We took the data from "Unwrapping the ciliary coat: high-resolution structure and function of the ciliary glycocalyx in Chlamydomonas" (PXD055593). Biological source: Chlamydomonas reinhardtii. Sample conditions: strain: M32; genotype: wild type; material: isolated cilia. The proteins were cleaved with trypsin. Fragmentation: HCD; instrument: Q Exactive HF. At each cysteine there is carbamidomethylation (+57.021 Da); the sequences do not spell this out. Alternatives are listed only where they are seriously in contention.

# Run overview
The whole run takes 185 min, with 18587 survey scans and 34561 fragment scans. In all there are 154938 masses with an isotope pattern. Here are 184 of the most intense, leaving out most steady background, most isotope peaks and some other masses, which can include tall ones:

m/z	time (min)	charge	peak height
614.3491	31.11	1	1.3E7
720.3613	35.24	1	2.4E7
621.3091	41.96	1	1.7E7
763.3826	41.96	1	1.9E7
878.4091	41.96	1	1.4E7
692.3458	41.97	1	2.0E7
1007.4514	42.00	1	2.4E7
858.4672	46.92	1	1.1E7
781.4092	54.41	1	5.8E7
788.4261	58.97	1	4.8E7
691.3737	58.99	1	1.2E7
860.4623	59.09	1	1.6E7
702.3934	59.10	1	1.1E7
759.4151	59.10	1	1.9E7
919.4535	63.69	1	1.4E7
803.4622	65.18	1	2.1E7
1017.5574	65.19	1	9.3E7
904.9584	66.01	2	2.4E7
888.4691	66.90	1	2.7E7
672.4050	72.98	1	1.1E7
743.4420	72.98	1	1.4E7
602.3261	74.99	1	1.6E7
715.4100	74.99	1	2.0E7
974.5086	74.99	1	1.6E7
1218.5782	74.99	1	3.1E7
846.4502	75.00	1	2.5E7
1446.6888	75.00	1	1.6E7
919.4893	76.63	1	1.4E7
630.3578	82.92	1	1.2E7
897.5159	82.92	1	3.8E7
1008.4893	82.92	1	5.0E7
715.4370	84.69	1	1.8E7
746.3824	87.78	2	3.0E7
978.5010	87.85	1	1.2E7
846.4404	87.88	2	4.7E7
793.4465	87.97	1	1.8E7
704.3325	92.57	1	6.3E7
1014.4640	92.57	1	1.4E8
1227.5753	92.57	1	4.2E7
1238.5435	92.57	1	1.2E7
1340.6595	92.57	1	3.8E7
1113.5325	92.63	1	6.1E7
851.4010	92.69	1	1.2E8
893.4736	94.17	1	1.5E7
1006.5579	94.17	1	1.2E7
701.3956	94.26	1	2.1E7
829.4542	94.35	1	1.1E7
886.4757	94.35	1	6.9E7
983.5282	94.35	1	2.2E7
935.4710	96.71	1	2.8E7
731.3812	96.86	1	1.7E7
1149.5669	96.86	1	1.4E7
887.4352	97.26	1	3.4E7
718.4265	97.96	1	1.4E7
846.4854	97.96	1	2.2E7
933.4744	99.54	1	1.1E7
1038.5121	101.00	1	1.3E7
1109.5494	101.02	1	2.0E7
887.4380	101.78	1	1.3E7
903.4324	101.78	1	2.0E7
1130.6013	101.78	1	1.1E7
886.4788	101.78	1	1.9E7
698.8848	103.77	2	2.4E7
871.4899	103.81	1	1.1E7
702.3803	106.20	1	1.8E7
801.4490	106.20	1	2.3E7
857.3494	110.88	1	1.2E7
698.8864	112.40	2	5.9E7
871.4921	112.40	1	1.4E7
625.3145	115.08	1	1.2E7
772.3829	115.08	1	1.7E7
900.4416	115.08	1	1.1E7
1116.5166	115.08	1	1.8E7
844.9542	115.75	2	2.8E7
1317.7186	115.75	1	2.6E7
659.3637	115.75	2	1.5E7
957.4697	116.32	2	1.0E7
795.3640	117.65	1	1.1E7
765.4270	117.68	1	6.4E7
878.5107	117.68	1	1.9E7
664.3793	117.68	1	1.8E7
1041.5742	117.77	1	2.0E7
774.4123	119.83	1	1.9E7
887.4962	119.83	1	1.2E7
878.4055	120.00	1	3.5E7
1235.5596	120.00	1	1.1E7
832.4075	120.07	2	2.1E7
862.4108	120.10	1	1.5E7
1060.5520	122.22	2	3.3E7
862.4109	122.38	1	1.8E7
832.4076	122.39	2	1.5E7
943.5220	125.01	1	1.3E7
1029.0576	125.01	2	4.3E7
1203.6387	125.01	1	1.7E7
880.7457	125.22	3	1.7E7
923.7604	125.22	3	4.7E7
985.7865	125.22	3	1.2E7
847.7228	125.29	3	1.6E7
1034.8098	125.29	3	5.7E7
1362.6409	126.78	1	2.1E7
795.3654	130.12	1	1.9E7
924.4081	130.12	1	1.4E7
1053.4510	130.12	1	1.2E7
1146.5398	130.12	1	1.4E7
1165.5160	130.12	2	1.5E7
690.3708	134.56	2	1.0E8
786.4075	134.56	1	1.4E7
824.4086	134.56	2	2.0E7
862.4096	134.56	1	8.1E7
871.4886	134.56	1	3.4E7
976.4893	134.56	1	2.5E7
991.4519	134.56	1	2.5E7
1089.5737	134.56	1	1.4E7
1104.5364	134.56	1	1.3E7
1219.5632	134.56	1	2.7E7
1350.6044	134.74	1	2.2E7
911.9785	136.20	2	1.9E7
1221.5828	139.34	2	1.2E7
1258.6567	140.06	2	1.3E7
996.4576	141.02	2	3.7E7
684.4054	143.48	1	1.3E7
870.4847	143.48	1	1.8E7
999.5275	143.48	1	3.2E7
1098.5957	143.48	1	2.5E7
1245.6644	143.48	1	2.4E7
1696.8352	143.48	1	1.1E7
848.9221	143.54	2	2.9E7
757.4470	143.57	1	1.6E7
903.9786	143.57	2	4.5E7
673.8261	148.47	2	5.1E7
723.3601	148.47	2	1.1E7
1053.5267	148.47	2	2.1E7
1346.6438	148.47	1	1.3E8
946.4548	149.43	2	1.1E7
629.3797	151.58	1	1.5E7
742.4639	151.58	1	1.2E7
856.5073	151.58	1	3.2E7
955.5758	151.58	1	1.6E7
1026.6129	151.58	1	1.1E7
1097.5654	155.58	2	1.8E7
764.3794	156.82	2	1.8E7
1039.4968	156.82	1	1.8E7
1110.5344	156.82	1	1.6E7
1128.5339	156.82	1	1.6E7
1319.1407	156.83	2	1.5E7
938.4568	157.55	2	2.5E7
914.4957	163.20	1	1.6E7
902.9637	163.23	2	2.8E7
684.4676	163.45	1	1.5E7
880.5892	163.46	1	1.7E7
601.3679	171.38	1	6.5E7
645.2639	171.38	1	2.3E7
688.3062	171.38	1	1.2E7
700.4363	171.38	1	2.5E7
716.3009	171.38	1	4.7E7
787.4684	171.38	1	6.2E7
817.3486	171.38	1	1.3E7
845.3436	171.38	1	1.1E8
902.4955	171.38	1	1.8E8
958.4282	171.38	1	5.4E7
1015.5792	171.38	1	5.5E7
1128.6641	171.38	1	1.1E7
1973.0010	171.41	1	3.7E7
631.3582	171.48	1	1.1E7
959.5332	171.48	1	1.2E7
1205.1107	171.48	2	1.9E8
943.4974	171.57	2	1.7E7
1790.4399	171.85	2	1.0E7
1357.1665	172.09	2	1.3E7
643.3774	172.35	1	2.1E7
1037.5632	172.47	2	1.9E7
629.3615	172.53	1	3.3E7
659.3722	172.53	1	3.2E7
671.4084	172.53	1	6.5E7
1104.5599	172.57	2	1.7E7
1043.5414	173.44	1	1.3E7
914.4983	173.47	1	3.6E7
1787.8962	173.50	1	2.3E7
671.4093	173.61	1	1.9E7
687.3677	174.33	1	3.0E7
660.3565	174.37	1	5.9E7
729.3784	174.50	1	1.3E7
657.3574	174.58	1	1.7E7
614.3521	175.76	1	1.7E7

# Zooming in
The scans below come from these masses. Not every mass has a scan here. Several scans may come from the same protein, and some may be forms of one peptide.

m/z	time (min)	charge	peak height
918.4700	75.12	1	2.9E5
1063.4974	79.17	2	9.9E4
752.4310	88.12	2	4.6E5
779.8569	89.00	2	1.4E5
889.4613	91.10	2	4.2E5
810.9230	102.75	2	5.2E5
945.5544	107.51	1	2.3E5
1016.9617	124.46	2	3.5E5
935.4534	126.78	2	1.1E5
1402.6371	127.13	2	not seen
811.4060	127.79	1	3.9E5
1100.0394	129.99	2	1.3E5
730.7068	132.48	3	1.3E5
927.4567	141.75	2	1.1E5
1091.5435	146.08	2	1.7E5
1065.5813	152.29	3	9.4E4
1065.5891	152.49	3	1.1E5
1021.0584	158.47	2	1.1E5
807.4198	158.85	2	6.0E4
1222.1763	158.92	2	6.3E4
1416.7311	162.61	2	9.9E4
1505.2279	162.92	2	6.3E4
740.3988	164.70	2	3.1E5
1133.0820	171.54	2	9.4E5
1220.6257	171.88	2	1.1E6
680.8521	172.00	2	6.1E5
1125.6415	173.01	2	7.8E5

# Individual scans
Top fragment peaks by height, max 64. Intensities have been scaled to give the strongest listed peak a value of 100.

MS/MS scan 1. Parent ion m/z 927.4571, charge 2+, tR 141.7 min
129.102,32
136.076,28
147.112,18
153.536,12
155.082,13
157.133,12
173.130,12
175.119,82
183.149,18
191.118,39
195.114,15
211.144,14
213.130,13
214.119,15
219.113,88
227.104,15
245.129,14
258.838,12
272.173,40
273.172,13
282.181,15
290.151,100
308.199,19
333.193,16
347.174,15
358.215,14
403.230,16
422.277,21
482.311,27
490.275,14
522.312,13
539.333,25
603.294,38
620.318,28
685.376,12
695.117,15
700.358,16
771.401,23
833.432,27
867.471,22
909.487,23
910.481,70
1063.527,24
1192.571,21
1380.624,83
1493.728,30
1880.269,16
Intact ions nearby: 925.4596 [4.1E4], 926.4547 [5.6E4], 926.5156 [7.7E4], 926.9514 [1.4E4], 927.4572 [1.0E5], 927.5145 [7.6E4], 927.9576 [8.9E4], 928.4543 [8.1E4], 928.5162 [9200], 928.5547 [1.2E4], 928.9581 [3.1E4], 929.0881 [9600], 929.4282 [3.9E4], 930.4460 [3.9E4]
Hits:
1. FAAALGMETEMYGPPLR: 0.99
Protein: SAM domain-containing protein (CHLRE_16g687966v5, A0A2K3CW66)
Annotated peaks: y1 175.119 | y4 482.311 | y5 539.333 | y7 833.432 | y9 1063.527 | y10 1192.571 | y12 1380.624 | y13 1493.728 | b2 219.113 | b3 290.151 | y5-17 522.312 | y6-17 685.376 | a2 191.118 | internal GP 155.082 | internal PL-28 183.149 | internal PP 195.114 | internal PL 211.144 | internal AAA 214.119 | internal PPL 308.199 | immonium Y 136.076

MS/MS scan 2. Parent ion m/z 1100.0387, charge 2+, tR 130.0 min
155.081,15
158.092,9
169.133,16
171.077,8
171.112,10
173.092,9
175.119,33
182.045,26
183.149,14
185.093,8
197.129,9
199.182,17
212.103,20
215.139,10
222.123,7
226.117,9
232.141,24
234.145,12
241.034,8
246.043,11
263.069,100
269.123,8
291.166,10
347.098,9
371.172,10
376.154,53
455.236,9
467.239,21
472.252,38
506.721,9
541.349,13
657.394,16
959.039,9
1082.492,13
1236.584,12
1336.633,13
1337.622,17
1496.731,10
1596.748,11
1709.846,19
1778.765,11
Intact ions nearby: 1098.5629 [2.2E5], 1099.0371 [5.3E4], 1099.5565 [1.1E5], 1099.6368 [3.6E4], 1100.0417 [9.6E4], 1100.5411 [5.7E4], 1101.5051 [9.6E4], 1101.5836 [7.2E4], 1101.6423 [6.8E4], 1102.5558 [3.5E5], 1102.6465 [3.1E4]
Hits:
1. DM[Oxidation]LILTSATGGEYQ[Deamidated]CPLVGR as its M+1 isotope: 0.80
2. DM[Oxidation]LILTSATGGEYQCPLVGR as its M+2 isotope: 0.05
Protein: Uncharacterized protein (CHLRE_01g025400v5, A0A2K3E6E5)
Annotated peaks for the first candidate: y1 175.119 | y2 232.141 | y5 541.349 | y11 1236.584 | y12 1337.622 | y15 1596.748 | y16 1709.846 | b2 263.069 | b3 376.154 | y1-17 158.092 | internal AT-18 155.081 | internal AT 173.092 | internal LT-18 197.129 | internal LT 215.139

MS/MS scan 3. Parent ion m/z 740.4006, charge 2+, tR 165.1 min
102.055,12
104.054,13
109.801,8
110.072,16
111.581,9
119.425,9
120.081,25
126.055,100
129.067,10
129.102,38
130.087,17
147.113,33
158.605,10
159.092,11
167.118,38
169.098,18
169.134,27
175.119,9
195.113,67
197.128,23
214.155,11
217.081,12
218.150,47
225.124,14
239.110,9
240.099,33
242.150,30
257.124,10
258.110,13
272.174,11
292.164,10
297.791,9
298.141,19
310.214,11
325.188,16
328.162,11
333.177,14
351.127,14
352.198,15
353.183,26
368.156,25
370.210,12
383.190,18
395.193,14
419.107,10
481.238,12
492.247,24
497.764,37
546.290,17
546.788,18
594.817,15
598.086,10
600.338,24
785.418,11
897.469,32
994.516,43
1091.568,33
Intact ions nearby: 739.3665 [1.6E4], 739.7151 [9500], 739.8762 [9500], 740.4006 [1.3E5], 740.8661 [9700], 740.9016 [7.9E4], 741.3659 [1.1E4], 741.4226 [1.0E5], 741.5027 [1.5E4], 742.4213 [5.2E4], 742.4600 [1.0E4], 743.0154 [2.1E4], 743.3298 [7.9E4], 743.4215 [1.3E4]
Hits:
1. PPPPPPPAEPVADAK: 0.99
Protein: Uncharacterized protein (CHLRE_01g025400v5, A0A2K3E6E5)
Annotated peaks: y1 147.113 | y2 218.150 | y3 333.177 | y6 600.338 | y9 897.469 | y10 994.516 | y10^2+ 497.764 | y11 1091.568 | y11^2+ 546.290 | y12^2+ 594.817 | b2 195.113 | b3 292.164 | y1-18 129.102 | y1-17 130.087 | a2 167.118 | internal ADA 258.110 | internal PAE 298.141 | internal PVAD 383.190 | internal PPAE 395.193 | internal PPPAE 492.247 | immonium E 102.055 | y11^2+ isotope 546.788

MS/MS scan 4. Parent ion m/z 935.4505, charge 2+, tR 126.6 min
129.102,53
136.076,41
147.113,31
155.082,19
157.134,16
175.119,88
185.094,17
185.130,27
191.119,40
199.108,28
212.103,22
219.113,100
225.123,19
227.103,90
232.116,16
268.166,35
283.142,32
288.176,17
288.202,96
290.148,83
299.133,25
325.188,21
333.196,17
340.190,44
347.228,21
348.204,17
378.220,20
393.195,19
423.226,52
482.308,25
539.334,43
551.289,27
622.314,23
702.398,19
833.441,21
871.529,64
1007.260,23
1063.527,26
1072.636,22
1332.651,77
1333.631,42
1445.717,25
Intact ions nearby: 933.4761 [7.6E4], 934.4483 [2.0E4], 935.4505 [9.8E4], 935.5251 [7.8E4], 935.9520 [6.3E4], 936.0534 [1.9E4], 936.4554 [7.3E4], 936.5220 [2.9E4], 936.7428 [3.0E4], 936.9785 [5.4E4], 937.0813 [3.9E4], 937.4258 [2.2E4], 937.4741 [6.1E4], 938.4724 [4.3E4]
Compared with scan 1, the neutral mass is about 15.99 Da heavier. Recurring here: scan 1's b2, b3, y1, y4, y5, y7 and y9.
Hits:
1. FAAALGM[Oxidation]ETEMYGPPLR: 0.99
Protein: SAM domain-containing protein (CHLRE_16g687966v5, A0A2K3CW66)
Annotated peaks: y1 175.119 | y2 288.202 | y4 482.308 | y5 539.334 | y6 702.398 | y7 833.441 | y9 1063.527 | b2 219.113 | b3 290.148 | y13-64 1445.717 | a2 191.119 | immonium Y 136.076

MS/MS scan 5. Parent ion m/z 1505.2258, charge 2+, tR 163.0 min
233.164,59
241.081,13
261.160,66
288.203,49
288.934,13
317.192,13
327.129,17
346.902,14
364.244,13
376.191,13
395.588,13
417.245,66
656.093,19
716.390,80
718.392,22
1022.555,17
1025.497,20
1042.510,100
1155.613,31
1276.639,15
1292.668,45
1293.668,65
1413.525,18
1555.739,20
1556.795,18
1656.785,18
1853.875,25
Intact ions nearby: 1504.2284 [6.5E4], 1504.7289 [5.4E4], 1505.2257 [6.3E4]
Hits:
1. FLLTGEGYQEDVTFDHLPNDALDELR as its M+2 isotope: 0.85
2. FLLTGEGYQ[Deamidated]EDVTFDHLPNDALDELR as its M+1 isotope: 0.05
Protein: Uncharacterized protein (CHLRE_01g025400v5, A0A2K3E6E5)
Annotated peaks for the first candidate: y2 288.203 | y3 417.245 | y6 716.390 | y9 1042.510 | y10 1155.613 | y11 1292.668 | b2 261.160 | y9-17 1025.497 | a2 233.164 | internal PND 327.129 | y11 isotope 1293.668

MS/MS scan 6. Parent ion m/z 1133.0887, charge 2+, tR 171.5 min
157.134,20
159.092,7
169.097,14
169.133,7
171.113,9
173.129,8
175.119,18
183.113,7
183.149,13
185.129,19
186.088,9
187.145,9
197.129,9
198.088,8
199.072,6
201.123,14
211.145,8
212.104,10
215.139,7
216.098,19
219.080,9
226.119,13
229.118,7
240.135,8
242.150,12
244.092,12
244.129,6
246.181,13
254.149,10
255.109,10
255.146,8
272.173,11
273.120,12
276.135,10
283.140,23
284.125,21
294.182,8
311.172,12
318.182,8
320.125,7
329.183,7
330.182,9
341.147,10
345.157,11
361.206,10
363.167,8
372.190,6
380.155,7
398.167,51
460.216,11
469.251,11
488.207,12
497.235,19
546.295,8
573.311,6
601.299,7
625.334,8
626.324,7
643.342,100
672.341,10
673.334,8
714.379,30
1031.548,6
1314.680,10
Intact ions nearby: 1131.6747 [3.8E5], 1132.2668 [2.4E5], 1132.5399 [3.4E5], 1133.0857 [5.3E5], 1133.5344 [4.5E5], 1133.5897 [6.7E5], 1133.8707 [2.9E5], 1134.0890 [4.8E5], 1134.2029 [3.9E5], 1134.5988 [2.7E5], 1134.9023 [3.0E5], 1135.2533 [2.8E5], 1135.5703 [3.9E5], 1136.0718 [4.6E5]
Hits:
1. ALGSQFSIFPADGFLAPGQDVK: 0.90
Protein: Uncharacterized protein (CHLRE_01g025400v5, A0A2K3E6E5)
Annotated peaks: y2 246.181 | y3 361.206 | y5 546.295 | y6 643.342 | y7 714.379 | y10 1031.548 | y13 1314.680 | b2 185.129 | b3 242.150 | b4 329.183 | y6-18 625.334 | y6-17 626.324 | b4-18 311.172 | b7-18 673.334 | a2 157.134 | internal APG 226.119 | internal ADG 244.092 | internal GSQ-18 255.109 | internal GSQ 273.120 | internal PGQ 283.140 | internal PAD 284.125 | internal GFL 318.182 | internal DGF 320.125 | internal PADG 341.147 | internal SQF-18 345.157 | internal SQF 363.167 | internal PGQD 398.167 | internal PGQDV 497.235 | internal PADGFL 601.299

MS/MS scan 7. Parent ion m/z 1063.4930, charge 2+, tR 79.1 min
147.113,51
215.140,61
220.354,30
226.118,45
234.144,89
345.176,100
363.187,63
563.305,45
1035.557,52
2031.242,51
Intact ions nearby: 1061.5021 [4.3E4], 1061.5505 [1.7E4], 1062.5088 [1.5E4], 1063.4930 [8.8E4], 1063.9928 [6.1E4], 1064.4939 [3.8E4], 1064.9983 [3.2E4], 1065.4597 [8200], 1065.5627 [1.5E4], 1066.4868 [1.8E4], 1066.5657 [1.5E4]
Hits:
1. LEGGGATGSM[Oxidation]GPQGEAFTVESK: 0.60
Protein: Uncharacterized protein (CHLRE_01g025400v5, A0A2K3E6E5), if the peptide is right
Annotated peaks: y1 147.113 | y2 234.144 | y3 363.187 | y5 563.305 | y3-18 345.176 | a2 215.140 | internal PQ 226.118

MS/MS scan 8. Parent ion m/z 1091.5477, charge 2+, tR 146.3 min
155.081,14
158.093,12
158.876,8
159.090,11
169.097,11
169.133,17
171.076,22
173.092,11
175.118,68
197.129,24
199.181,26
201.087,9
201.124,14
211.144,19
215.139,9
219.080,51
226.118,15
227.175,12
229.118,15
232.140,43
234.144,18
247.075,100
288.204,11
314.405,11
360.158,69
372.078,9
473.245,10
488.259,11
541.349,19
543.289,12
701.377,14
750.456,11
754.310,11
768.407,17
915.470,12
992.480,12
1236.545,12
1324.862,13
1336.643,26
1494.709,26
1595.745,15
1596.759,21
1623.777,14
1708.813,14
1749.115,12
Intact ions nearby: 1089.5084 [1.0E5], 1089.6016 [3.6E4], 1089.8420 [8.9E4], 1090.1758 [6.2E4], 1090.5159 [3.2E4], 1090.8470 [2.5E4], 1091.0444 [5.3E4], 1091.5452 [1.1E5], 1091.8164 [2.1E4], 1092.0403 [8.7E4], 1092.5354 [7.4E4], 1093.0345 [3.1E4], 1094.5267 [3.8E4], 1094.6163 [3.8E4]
Hits:
1. DMLILTSATGGEYQCPLVGR as its M+1 isotope: 0.99
Protein: Uncharacterized protein (CHLRE_01g025400v5, A0A2K3E6E5)
Annotated peaks: y1 175.118 | y2 232.140 | y5 541.349 | y6 701.377 | y8 992.480 | y12 1336.643 | y14 1494.709 | y15 1595.745 | y16 1708.813 | b2 247.075 | b3 360.158 | b4 473.245 | y1-17 158.093 | a2 219.080 | internal AT-18 155.081 | internal AT 173.092 | internal LT-18 197.129 | internal LI-28 199.181 | internal PL 211.144 | internal LT 215.139 | internal LI 227.175 | y15 isotope 1596.759

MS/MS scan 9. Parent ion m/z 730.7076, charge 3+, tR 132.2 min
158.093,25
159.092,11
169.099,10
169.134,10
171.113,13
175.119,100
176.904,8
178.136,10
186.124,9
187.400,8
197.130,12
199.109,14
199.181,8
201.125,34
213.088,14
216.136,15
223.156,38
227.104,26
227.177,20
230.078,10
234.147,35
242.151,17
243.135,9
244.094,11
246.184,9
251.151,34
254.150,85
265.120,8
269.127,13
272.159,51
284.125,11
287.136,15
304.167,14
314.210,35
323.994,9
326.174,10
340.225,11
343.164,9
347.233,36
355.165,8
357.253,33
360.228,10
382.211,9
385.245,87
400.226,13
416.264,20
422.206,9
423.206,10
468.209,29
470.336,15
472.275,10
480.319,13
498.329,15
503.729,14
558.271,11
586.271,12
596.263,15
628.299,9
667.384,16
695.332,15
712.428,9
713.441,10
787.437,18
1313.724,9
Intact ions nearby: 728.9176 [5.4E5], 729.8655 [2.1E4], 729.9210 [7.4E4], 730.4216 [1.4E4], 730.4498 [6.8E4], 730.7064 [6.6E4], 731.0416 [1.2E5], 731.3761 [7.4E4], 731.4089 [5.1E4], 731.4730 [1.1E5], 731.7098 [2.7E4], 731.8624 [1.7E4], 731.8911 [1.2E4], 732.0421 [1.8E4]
Hits:
1. HLGDYHPDAANVLAGLADNVK: 0.90
Protein: SAM domain-containing protein (CHLRE_16g687966v5, A0A2K3CW66)
Annotated peaks: y2 246.184 | y3 360.228 | y8 787.437 | b2 251.151 | b4 423.206 | b5 586.271 | b8^2+ 468.209 | b9^2+ 503.729 | b11^2+ 596.263 | a2 223.156 | a5 558.271

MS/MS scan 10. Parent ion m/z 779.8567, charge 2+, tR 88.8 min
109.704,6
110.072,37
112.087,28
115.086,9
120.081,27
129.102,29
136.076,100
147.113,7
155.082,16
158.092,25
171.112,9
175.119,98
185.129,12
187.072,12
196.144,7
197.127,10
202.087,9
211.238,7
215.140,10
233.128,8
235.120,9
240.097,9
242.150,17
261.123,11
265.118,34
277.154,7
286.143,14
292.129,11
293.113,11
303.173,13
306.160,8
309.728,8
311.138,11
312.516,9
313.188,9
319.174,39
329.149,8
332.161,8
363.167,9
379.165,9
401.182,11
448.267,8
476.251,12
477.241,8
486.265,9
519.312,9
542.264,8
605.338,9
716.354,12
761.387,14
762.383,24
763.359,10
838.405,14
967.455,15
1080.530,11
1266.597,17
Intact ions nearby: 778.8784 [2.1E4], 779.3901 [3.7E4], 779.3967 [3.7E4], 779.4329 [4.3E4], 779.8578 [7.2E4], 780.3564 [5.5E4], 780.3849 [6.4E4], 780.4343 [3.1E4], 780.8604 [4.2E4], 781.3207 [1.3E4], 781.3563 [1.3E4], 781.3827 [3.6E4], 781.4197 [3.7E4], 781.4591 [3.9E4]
Hits:
1. YEGELEIQYDSGR: 0.99
Protein: Uncharacterized protein (CHLRE_01g025400v5, A0A2K3E6E5)
Annotated peaks: y1 175.119 | y3 319.174 | y6^2+ 363.167 | y7 838.405 | y8 967.455 | y9 1080.530 | y11 1266.597 | b2 293.113 | y1-17 158.092 | a2 265.118 | internal EG 187.072 | internal IQ 242.150 | internal QY 292.129 | immonium R-17 112.087 | immonium Y 136.076

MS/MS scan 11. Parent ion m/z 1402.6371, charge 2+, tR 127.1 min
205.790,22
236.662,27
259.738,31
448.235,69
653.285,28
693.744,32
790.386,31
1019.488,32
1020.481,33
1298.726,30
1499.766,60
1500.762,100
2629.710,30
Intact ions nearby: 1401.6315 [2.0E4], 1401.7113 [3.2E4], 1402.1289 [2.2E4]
Hits:
1. GGGGTAAEEEEAEDPQAAISAAGLGDCLR as its M+2 isotope: 0.60
Protein: SAM domain-containing protein (CHLRE_16g687966v5, A0A2K3CW66), if the peptide is right
Annotated peaks: y3 448.235 | y7 790.386 | y10 1019.488 | y15 1499.766 | y15 isotope 1500.762

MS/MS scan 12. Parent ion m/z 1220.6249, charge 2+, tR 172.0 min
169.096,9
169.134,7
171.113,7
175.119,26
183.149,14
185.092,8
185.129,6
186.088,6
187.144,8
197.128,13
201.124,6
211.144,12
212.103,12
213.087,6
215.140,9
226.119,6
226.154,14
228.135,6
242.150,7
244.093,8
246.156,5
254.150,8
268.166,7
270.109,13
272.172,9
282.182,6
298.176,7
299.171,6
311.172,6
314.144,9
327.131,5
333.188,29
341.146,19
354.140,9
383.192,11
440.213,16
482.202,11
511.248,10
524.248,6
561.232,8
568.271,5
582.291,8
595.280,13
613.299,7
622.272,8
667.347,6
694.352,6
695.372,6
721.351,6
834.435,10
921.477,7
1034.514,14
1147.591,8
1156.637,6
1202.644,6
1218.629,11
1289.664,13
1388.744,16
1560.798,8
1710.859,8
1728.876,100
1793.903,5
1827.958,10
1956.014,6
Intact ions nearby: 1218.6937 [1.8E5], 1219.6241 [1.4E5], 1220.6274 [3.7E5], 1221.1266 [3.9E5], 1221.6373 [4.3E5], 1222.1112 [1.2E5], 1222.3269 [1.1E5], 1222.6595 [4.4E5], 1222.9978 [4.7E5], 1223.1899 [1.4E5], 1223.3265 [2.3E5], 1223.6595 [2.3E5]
Hits:
1. LGEGGAGAVPAGDVAAIAELVSSDSAR: 0.99
Protein: SAM domain-containing protein (CHLRE_16g687966v5, A0A2K3CW66)
Annotated peaks: y1 175.119 | y2 246.156 | y3 333.188 | y6 622.272 | y7 721.351 | y8 834.435 | y10 1034.514 | y11 1147.591 | y12 1218.629 | y13 1289.664 | y14 1388.744 | y16 1560.798 | y18 1728.876 | y19 1827.958 | y21 1956.014 | b2 171.113 | b8 613.299 | y18-18 1710.859 | b7-18 524.248 | b8-18 595.280 | b9-18 694.352 | internal PA 169.096 | internal VP-28 169.134 | internal AI 185.129 | internal GGA 186.088 | internal VP 197.128 | internal PAG 226.119 | internal GAV 228.135 | internal VAA 242.150 | internal GEG 244.093 | internal AVP 268.166 | internal AGAV 299.171 | internal PAGD 341.146 | internal PAGDV 440.213 | internal PAGDVA 511.248

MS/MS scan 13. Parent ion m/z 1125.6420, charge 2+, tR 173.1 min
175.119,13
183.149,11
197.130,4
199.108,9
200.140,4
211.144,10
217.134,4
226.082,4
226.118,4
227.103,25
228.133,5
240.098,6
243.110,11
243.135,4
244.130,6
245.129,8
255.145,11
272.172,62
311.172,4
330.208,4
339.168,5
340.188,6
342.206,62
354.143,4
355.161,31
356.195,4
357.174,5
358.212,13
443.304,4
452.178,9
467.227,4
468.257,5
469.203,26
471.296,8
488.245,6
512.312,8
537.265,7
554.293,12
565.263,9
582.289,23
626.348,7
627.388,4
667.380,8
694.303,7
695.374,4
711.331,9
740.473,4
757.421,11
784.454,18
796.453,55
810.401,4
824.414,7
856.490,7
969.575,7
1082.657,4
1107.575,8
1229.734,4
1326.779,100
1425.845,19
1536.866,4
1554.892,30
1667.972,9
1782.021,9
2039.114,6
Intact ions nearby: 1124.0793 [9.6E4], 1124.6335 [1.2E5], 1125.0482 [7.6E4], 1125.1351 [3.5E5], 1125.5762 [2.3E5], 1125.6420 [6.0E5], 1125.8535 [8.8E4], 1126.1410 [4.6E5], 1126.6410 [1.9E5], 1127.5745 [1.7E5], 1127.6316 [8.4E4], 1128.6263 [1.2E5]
Hits:
1. IPEQNIEVPFLLVGLVSEPR as its M+1 isotope: 0.99
Protein: Uncharacterized protein (CHLRE_01g025400v5, A0A2K3E6E5)
Annotated peaks: y1 175.119 | y2 272.172 | y4 488.245 | y7 757.421 | y8 856.490 | y9 969.575 | y10 1082.657 | y11 1229.734 | y12 1326.779 | y13 1425.845 | y14 1554.892 | y15 1667.972 | y16 1782.021 | y18 2039.114 | b2 211.144 | b3 340.188 | b5 582.289 | b6 695.374 | b7 824.414 | y2-17 255.145 | y14-18 1536.866 | b5-17 565.263 | a2 183.149 | a5 554.293 | a6 667.380 | internal VP 197.130 | internal PE-28 199.108 | internal NI-28 200.140 | internal PF-28 217.134 | internal PE 227.103 | internal NI 228.133 | internal QN 243.110 | internal IE 243.135 | internal PF 245.129 | internal NIE-18 339.168 | internal PEQ 355.161 | internal QNI 356.195 | internal NIE 357.174 | internal PFL 358.212 | internal PEQN 469.203 | internal PFLL 471.296 | internal PFLLVG 627.388 | internal PEQNIE 711.331

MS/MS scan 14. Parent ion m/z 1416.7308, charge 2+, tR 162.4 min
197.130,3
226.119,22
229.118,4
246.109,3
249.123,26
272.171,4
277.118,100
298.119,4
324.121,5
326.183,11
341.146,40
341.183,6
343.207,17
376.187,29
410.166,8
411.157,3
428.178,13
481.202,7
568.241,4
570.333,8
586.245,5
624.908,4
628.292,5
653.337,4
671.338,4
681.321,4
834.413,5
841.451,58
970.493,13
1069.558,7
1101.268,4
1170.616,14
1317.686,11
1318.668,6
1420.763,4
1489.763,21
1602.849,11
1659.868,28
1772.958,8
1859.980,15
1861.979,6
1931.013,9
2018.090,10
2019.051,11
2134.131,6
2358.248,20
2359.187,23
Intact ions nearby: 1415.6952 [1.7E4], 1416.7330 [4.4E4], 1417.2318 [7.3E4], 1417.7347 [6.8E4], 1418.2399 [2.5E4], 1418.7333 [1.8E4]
Hits:
1. FEVVPQDSASLGLATFTVEPSSGGIPAR: 0.99
Protein: Uncharacterized protein (CHLRE_01g025400v5, A0A2K3E6E5)
Annotated peaks: y3 343.207 | y6 570.333 | y9 841.451 | y10 970.493 | y11 1069.558 | y12 1170.616 | y13 1317.686 | y15 1489.763 | y16 1602.849 | y17 1659.868 | y18 1772.958 | y19 1859.980 | y20 1931.013 | b2 277.118 | b3 376.187 | y3-17 326.183 | a2 249.123 | internal PQ 226.119 | internal EV 229.118 | internal SAS 246.109 | internal PQD 341.146 | internal PQDS 428.178 | internal PQDSAS 586.245

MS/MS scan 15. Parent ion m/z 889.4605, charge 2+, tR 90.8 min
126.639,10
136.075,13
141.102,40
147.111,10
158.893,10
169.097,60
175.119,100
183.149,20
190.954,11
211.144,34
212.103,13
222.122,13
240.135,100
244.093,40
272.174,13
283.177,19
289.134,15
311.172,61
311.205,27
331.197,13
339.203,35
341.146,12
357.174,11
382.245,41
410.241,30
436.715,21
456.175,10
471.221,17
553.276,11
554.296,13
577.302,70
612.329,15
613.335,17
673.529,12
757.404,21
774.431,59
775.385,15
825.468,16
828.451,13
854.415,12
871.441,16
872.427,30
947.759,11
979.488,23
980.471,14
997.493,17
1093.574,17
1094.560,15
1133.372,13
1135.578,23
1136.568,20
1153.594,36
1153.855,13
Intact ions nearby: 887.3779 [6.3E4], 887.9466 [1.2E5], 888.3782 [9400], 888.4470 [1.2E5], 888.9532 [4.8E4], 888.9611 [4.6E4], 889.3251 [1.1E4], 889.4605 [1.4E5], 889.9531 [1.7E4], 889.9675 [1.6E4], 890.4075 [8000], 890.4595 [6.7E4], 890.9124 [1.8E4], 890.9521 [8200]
Hits:
1. APAAVVDPLAPEEEGRR as its M+1 isotope: 0.90
Protein: Uncharacterized protein (CHLRE_01g025400v5, A0A2K3E6E5)
Annotated peaks: y1 175.119 | y7 872.427 | y10 1153.594 | y10^2+ 577.302 | b2 169.097 | b3 240.135 | b4 311.172 | b5 410.241 | y7-18 854.415 | y10-18 1135.578 | y10-17 1136.568 | b3-18 222.122 | a2 141.102 | a4 283.177 | a5 382.245 | internal PL-28 183.149 | internal PL 211.144 | internal PAAV 339.203

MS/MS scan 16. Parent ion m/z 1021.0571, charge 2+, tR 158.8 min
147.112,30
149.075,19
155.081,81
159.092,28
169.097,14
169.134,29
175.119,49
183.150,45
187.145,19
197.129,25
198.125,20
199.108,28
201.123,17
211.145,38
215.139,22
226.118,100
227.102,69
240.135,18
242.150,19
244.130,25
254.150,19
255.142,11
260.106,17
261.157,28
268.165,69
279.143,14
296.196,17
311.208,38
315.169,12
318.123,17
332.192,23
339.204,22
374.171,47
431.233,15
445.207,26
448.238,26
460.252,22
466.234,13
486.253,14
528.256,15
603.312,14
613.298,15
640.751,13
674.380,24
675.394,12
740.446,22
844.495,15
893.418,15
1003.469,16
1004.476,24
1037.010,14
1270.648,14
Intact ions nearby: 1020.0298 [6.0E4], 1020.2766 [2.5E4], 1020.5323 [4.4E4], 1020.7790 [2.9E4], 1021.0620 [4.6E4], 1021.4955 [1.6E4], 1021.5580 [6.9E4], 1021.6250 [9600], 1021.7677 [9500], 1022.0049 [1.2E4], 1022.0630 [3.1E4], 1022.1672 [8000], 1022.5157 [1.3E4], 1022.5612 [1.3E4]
Hits:
1. LPGAPEFASVEVAVTLQANK: 0.90
Protein: Uncharacterized protein (CHLRE_01g025400v5, A0A2K3E6E5)
Annotated peaks: y1 147.112 | y2 261.157 | y3 332.192 | y4 460.252 | y6 674.380 | y8 844.495 | b2 211.145 | b3 268.165 | b4 339.204 | y2-17 244.130 | y3-17 315.169 | a2 183.150 | a4 311.208 | internal PGA 226.118 | internal PEF 374.171 | internal APEF 445.207

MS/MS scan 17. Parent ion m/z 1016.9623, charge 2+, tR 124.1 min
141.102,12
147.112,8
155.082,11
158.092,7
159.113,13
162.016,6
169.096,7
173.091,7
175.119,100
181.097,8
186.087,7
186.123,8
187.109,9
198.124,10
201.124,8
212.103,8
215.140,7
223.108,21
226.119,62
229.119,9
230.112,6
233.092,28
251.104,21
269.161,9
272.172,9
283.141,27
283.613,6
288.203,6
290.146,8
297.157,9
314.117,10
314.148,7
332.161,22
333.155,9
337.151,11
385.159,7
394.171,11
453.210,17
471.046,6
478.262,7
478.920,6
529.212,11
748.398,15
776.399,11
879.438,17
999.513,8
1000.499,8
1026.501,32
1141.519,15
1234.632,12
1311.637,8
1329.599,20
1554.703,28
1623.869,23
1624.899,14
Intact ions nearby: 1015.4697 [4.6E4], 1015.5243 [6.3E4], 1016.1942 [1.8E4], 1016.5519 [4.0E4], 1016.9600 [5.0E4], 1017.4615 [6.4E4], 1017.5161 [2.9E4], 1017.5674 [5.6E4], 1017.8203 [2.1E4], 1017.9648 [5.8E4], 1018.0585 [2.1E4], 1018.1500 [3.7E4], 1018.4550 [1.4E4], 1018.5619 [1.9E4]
Hits:
1. YSVEPQGMDFGQQLYDR: 0.99
Protein: Uncharacterized protein (CHLRE_01g025400v5, A0A2K3E6E5)
Annotated peaks: y1 175.119 | y2 290.146 | y3 453.210 | y7 879.438 | y8 1026.501 | y9 1141.519 | y11 1329.599 | y13 1554.703 | b2 251.104 | y1-17 158.092 | b2-18 233.092 | b3-18 332.161 | a2 223.108 | internal SV-28 159.113 | internal SV-18 169.096 | internal QG 186.087 | internal SV 187.109 | internal PQ-28 198.124 | internal VE-28 201.124 | internal PQ 226.119 | internal VE 229.119 | internal PQG 283.141 | internal GQQ 314.148 | internal FGQ 333.155 | internal PQGMD 529.212

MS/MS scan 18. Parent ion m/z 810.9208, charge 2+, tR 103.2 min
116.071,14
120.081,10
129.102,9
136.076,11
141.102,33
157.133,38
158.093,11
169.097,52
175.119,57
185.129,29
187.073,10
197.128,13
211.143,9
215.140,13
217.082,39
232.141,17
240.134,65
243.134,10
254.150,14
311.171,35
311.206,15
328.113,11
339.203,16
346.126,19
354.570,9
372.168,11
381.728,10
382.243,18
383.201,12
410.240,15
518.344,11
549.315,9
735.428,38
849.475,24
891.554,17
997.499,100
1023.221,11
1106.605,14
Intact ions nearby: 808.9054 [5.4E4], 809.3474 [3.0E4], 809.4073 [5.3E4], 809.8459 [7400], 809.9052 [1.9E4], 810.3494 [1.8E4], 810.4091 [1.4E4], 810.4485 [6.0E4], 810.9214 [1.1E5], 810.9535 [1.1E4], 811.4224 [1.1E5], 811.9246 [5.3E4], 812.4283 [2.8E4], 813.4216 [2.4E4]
Hits:
1. APAAVVDPLAPEEEGR: 0.90
Protein: Uncharacterized protein (CHLRE_01g025400v5, A0A2K3E6E5)
Annotated peaks: y1 175.119 | y2 232.141 | y9 997.499 | b2 169.097 | b3 240.134 | b4 311.171 | b5 410.240 | y1-17 158.093 | a2 141.102 | a5 382.243 | internal LA-28 157.133 | internal LA 185.129 | internal EG 187.073 | internal PL 211.143 | internal PAAV 339.203

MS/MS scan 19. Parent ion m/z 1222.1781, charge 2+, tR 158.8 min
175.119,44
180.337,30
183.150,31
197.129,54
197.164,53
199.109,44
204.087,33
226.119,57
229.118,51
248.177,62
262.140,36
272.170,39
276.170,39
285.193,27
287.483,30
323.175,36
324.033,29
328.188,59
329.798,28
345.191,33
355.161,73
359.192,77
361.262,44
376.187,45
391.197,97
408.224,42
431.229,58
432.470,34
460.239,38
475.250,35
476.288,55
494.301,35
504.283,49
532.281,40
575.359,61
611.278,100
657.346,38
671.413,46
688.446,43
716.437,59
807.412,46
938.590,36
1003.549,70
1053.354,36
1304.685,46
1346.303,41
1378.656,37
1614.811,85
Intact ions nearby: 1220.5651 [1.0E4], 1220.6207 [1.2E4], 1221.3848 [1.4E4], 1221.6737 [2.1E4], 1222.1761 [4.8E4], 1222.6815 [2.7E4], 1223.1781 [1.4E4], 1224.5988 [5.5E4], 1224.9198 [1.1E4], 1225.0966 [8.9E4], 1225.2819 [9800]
Hits:
1. KFDIVLIPQEQQPVFSITPDK as its M+1 isotope: 0.35
2. KFDIVLIPQEQQ[Deamidated]PVFSITPDK: 0.20
3. KFDIVLIPQ[Deamidated]EQQPVFSITPDK: 0.20
4. KFDIVLIPQEQ[Deamidated]QPVFSITPDK: 0.15
Protein: Uncharacterized protein (CHLRE_01g025400v5, A0A2K3E6E5)
Annotated peaks for the first candidate: y2 262.140 | y3 359.192 | y4 460.239 | y9 1003.549 | b2 276.170 | b3 391.197 | b4 504.283 | b6 716.437 | a2 248.177 | a4 476.288 | internal DIV 328.188 | internal PQE 355.161 | internal FDI 376.187 | internal PVFS 431.229 | internal PQEQQ 611.278

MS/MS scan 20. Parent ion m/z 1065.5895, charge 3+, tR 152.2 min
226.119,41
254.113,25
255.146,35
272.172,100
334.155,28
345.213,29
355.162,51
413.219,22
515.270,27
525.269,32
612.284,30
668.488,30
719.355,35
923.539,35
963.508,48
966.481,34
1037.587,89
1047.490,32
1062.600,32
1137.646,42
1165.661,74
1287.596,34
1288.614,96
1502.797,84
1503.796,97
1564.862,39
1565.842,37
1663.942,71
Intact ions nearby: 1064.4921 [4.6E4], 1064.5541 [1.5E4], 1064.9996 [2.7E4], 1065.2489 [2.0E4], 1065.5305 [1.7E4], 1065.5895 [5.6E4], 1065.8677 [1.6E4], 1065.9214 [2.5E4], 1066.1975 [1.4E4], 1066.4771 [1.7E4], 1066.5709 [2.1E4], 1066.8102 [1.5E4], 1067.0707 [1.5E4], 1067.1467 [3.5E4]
Hits:
1. ATGLRPVVELEPSSGVVPAQGSVSIAATFTPR as its M+1 isotope: 0.60
Protein: Uncharacterized protein (CHLRE_01g025400v5, A0A2K3E6E5), if the peptide is right
Annotated peaks: y2 272.172 | y10 1062.600 | y15 1502.797 | b9 923.539 | b11 1165.661 | y2-17 255.146 | y15 isotope 1503.796

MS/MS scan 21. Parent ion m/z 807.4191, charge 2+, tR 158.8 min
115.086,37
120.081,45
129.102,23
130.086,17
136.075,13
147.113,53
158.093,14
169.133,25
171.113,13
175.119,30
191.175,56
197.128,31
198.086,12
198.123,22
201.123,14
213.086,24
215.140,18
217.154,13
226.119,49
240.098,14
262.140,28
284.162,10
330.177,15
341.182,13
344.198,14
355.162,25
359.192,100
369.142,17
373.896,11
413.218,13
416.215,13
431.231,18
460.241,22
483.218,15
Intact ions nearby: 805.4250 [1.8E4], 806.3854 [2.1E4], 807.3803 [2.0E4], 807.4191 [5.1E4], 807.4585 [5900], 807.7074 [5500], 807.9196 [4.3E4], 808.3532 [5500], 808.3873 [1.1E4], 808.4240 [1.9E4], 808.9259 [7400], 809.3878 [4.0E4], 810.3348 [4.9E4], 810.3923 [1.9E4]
Hits:
1. PQEQQPVFSITPDK: 0.99
Protein: Uncharacterized protein (CHLRE_01g025400v5, A0A2K3E6E5)
Annotated peaks: y1 147.113 | y2 262.140 | y3 359.192 | y4 460.241 | b2 226.119 | b3 355.162 | b4 483.218 | y1-18 129.102 | y1-17 130.086 | y3-18 341.182 | a2 198.123 | internal PV-28 169.133 | internal PV 197.128 | internal SI 201.123 | internal PD 213.086 | internal IT 215.140 | internal PVF 344.198 | internal PVFS 431.231 | immonium F 120.081

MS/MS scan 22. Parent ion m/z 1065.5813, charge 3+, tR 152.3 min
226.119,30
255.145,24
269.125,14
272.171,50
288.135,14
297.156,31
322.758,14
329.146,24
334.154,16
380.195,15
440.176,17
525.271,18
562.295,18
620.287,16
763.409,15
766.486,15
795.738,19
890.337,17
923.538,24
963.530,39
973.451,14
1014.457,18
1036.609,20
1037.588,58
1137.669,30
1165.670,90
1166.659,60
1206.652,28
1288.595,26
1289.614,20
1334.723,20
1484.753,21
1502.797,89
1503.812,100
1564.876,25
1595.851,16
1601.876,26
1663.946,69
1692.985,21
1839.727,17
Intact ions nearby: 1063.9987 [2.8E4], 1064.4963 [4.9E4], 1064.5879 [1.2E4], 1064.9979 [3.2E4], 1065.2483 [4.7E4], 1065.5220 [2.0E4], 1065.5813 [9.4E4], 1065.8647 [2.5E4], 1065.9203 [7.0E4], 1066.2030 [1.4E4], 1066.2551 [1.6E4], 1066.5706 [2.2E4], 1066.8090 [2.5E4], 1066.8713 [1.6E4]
Hits:
1. ATGLRPVVELEPSSGVVPAQGSVSIAATFTPR as its M+1 isotope: 0.90
Protein: Uncharacterized protein (CHLRE_01g025400v5, A0A2K3E6E5)
Annotated peaks: y2 272.171 | y7 763.409 | y9 963.530 | y12 1206.652 | y13 1334.723 | y15 1502.797 | y16 1601.876 | b9 923.538 | b10 1036.609 | b11 1165.670 | y2-17 255.145 | a11 1137.669 | internal PAQ 297.156 | internal PSSG 329.146 | y15 isotope 1503.812

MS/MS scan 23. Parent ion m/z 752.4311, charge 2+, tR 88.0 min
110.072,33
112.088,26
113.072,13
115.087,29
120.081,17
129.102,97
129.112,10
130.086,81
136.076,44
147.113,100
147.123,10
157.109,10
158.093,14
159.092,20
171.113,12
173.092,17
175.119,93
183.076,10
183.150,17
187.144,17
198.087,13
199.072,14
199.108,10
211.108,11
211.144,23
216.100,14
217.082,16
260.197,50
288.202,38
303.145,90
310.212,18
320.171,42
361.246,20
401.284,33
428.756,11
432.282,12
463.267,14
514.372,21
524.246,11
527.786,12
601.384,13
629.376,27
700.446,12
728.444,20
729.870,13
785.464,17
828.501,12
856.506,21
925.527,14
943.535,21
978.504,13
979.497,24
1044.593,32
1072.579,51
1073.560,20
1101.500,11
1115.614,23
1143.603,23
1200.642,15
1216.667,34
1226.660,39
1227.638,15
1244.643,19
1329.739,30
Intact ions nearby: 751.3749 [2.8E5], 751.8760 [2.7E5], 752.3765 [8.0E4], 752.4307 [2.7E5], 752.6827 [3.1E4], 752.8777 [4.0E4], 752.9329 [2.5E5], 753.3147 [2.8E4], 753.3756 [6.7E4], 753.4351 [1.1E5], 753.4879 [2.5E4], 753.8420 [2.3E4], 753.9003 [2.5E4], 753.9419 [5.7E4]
Hits:
1. YRPLVVGASEATLK: 0.99
Protein: Uncharacterized protein (CHLRE_01g025400v5, A0A2K3E6E5)
Annotated peaks: y1 147.113 | y2 260.197 | y3 361.246 | y4 432.282 | b2 320.171 | b5 629.376 | b6 728.444 | b7 785.464 | b8 856.506 | b8^2+ 428.756 | b9 943.535 | b10 1072.579 | b11 1143.603 | y1-18 129.102 | y1-17 130.086 | b2-17 303.145 | b9-18 925.527 | b9-18^2+ 463.267 | b10-18^2+ 527.786 | b12-18 1226.660 | b12-17 1227.638 | a5 601.384 | a6 700.446 | a11 1115.614 | internal AT 173.092 | internal PL-28 183.150 | internal GAS-18 198.087 | internal SE-18 199.072 | internal PL 211.144 | internal GAS 216.100 | internal SE 217.082 | internal PLV 310.212 | immonium R-17 112.088 | immonium R 129.112 | immonium Y 136.076

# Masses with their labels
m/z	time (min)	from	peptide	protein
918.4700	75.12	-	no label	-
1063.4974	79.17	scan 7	LEGGGATGSM[Oxidation]GPQGEAFTVESK (uncertain)	Uncharacterized protein (A0A2K3E6E5), if the peptide is right
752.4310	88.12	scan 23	YRPLVVGASEATLK	Uncharacterized protein (A0A2K3E6E5)
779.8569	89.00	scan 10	YEGELEIQYDSGR	Uncharacterized protein (A0A2K3E6E5)
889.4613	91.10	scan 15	APAAVVDPLAPEEEGRR as its M+1 isotope	Uncharacterized protein (A0A2K3E6E5)
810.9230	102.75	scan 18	APAAVVDPLAPEEEGR	Uncharacterized protein (A0A2K3E6E5)
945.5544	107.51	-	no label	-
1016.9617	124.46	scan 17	YSVEPQGMDFGQQLYDR	Uncharacterized protein (A0A2K3E6E5)
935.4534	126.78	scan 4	FAAALGM[Oxidation]ETEMYGPPLR	SAM domain-containing protein (A0A2K3CW66)
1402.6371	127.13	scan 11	GGGGTAAEEEEAEDPQAAISAAGLGDCLR as its M+2 isotope (uncertain)	SAM domain-containing protein (A0A2K3CW66), if the peptide is right
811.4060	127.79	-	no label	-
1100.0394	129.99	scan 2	DM[Oxidation]LILTSATGGEYQ[Deamidated]CPLVGR as its M+1 isotope (uncertain)	Uncharacterized protein (A0A2K3E6E5)
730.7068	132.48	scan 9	HLGDYHPDAANVLAGLADNVK	SAM domain-containing protein (A0A2K3CW66)
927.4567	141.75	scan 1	FAAALGMETEMYGPPLR	SAM domain-containing protein (A0A2K3CW66)
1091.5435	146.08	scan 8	DMLILTSATGGEYQCPLVGR as its M+1 isotope	Uncharacterized protein (A0A2K3E6E5)
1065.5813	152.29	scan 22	ATGLRPVVELEPSSGVVPAQGSVSIAATFTPR as its M+1 isotope	Uncharacterized protein (A0A2K3E6E5)
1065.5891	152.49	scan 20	ATGLRPVVELEPSSGVVPAQGSVSIAATFTPR as its M+1 isotope (uncertain)	Uncharacterized protein (A0A2K3E6E5), if the peptide is right
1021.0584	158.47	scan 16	LPGAPEFASVEVAVTLQANK	Uncharacterized protein (A0A2K3E6E5)
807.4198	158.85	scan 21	PQEQQPVFSITPDK	Uncharacterized protein (A0A2K3E6E5)
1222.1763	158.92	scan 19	KFDIVLIPQEQQPVFSITPDK as its M+1 isotope (uncertain)	Uncharacterized protein (A0A2K3E6E5)
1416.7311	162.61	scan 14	FEVVPQDSASLGLATFTVEPSSGGIPAR	Uncharacterized protein (A0A2K3E6E5)
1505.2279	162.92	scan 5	FLLTGEGYQEDVTFDHLPNDALDELR as its M+2 isotope	Uncharacterized protein (A0A2K3E6E5)
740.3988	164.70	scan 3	PPPPPPPAEPVADAK	Uncharacterized protein (A0A2K3E6E5)
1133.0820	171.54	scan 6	ALGSQFSIFPADGFLAPGQDVK	Uncharacterized protein (A0A2K3E6E5)
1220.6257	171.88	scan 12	LGEGGAGAVPAGDVAAIAELVSSDSAR	SAM domain-containing protein (A0A2K3CW66)
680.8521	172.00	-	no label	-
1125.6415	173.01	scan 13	IPEQNIEVPFLLVGLVSEPR as its M+1 isotope	Uncharacterized protein (A0A2K3E6E5)

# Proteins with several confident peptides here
- Scans 1, 4, 9 and 12: 3 peptides of SAM domain-containing protein (CHLRE_16g687966v5, A0A2K3CW66). These scans cover residues 468-494, 643-659 and 1141-1161 of its 1307 residues. Scan 11 may belong here too.
- Scans 2, 3, 5, 6, 8, 10, 13, 14, 15, 16, 17, 18, 19, 21, 22 and 23: 15 peptides of Uncharacterized protein (CHLRE_01g025400v5, A0A2K3E6E5). These scans cover residues 264-276, 710-737, 953-973, 1262-1278, 1613-1629, 1698-1717, 2187-2201, 3453-3478, 3849-3868, 3919-3950, 4358-4379, 4680-4693 and 4801-4820 of its 4929 residues. Scans 7 and 20 may belong here too.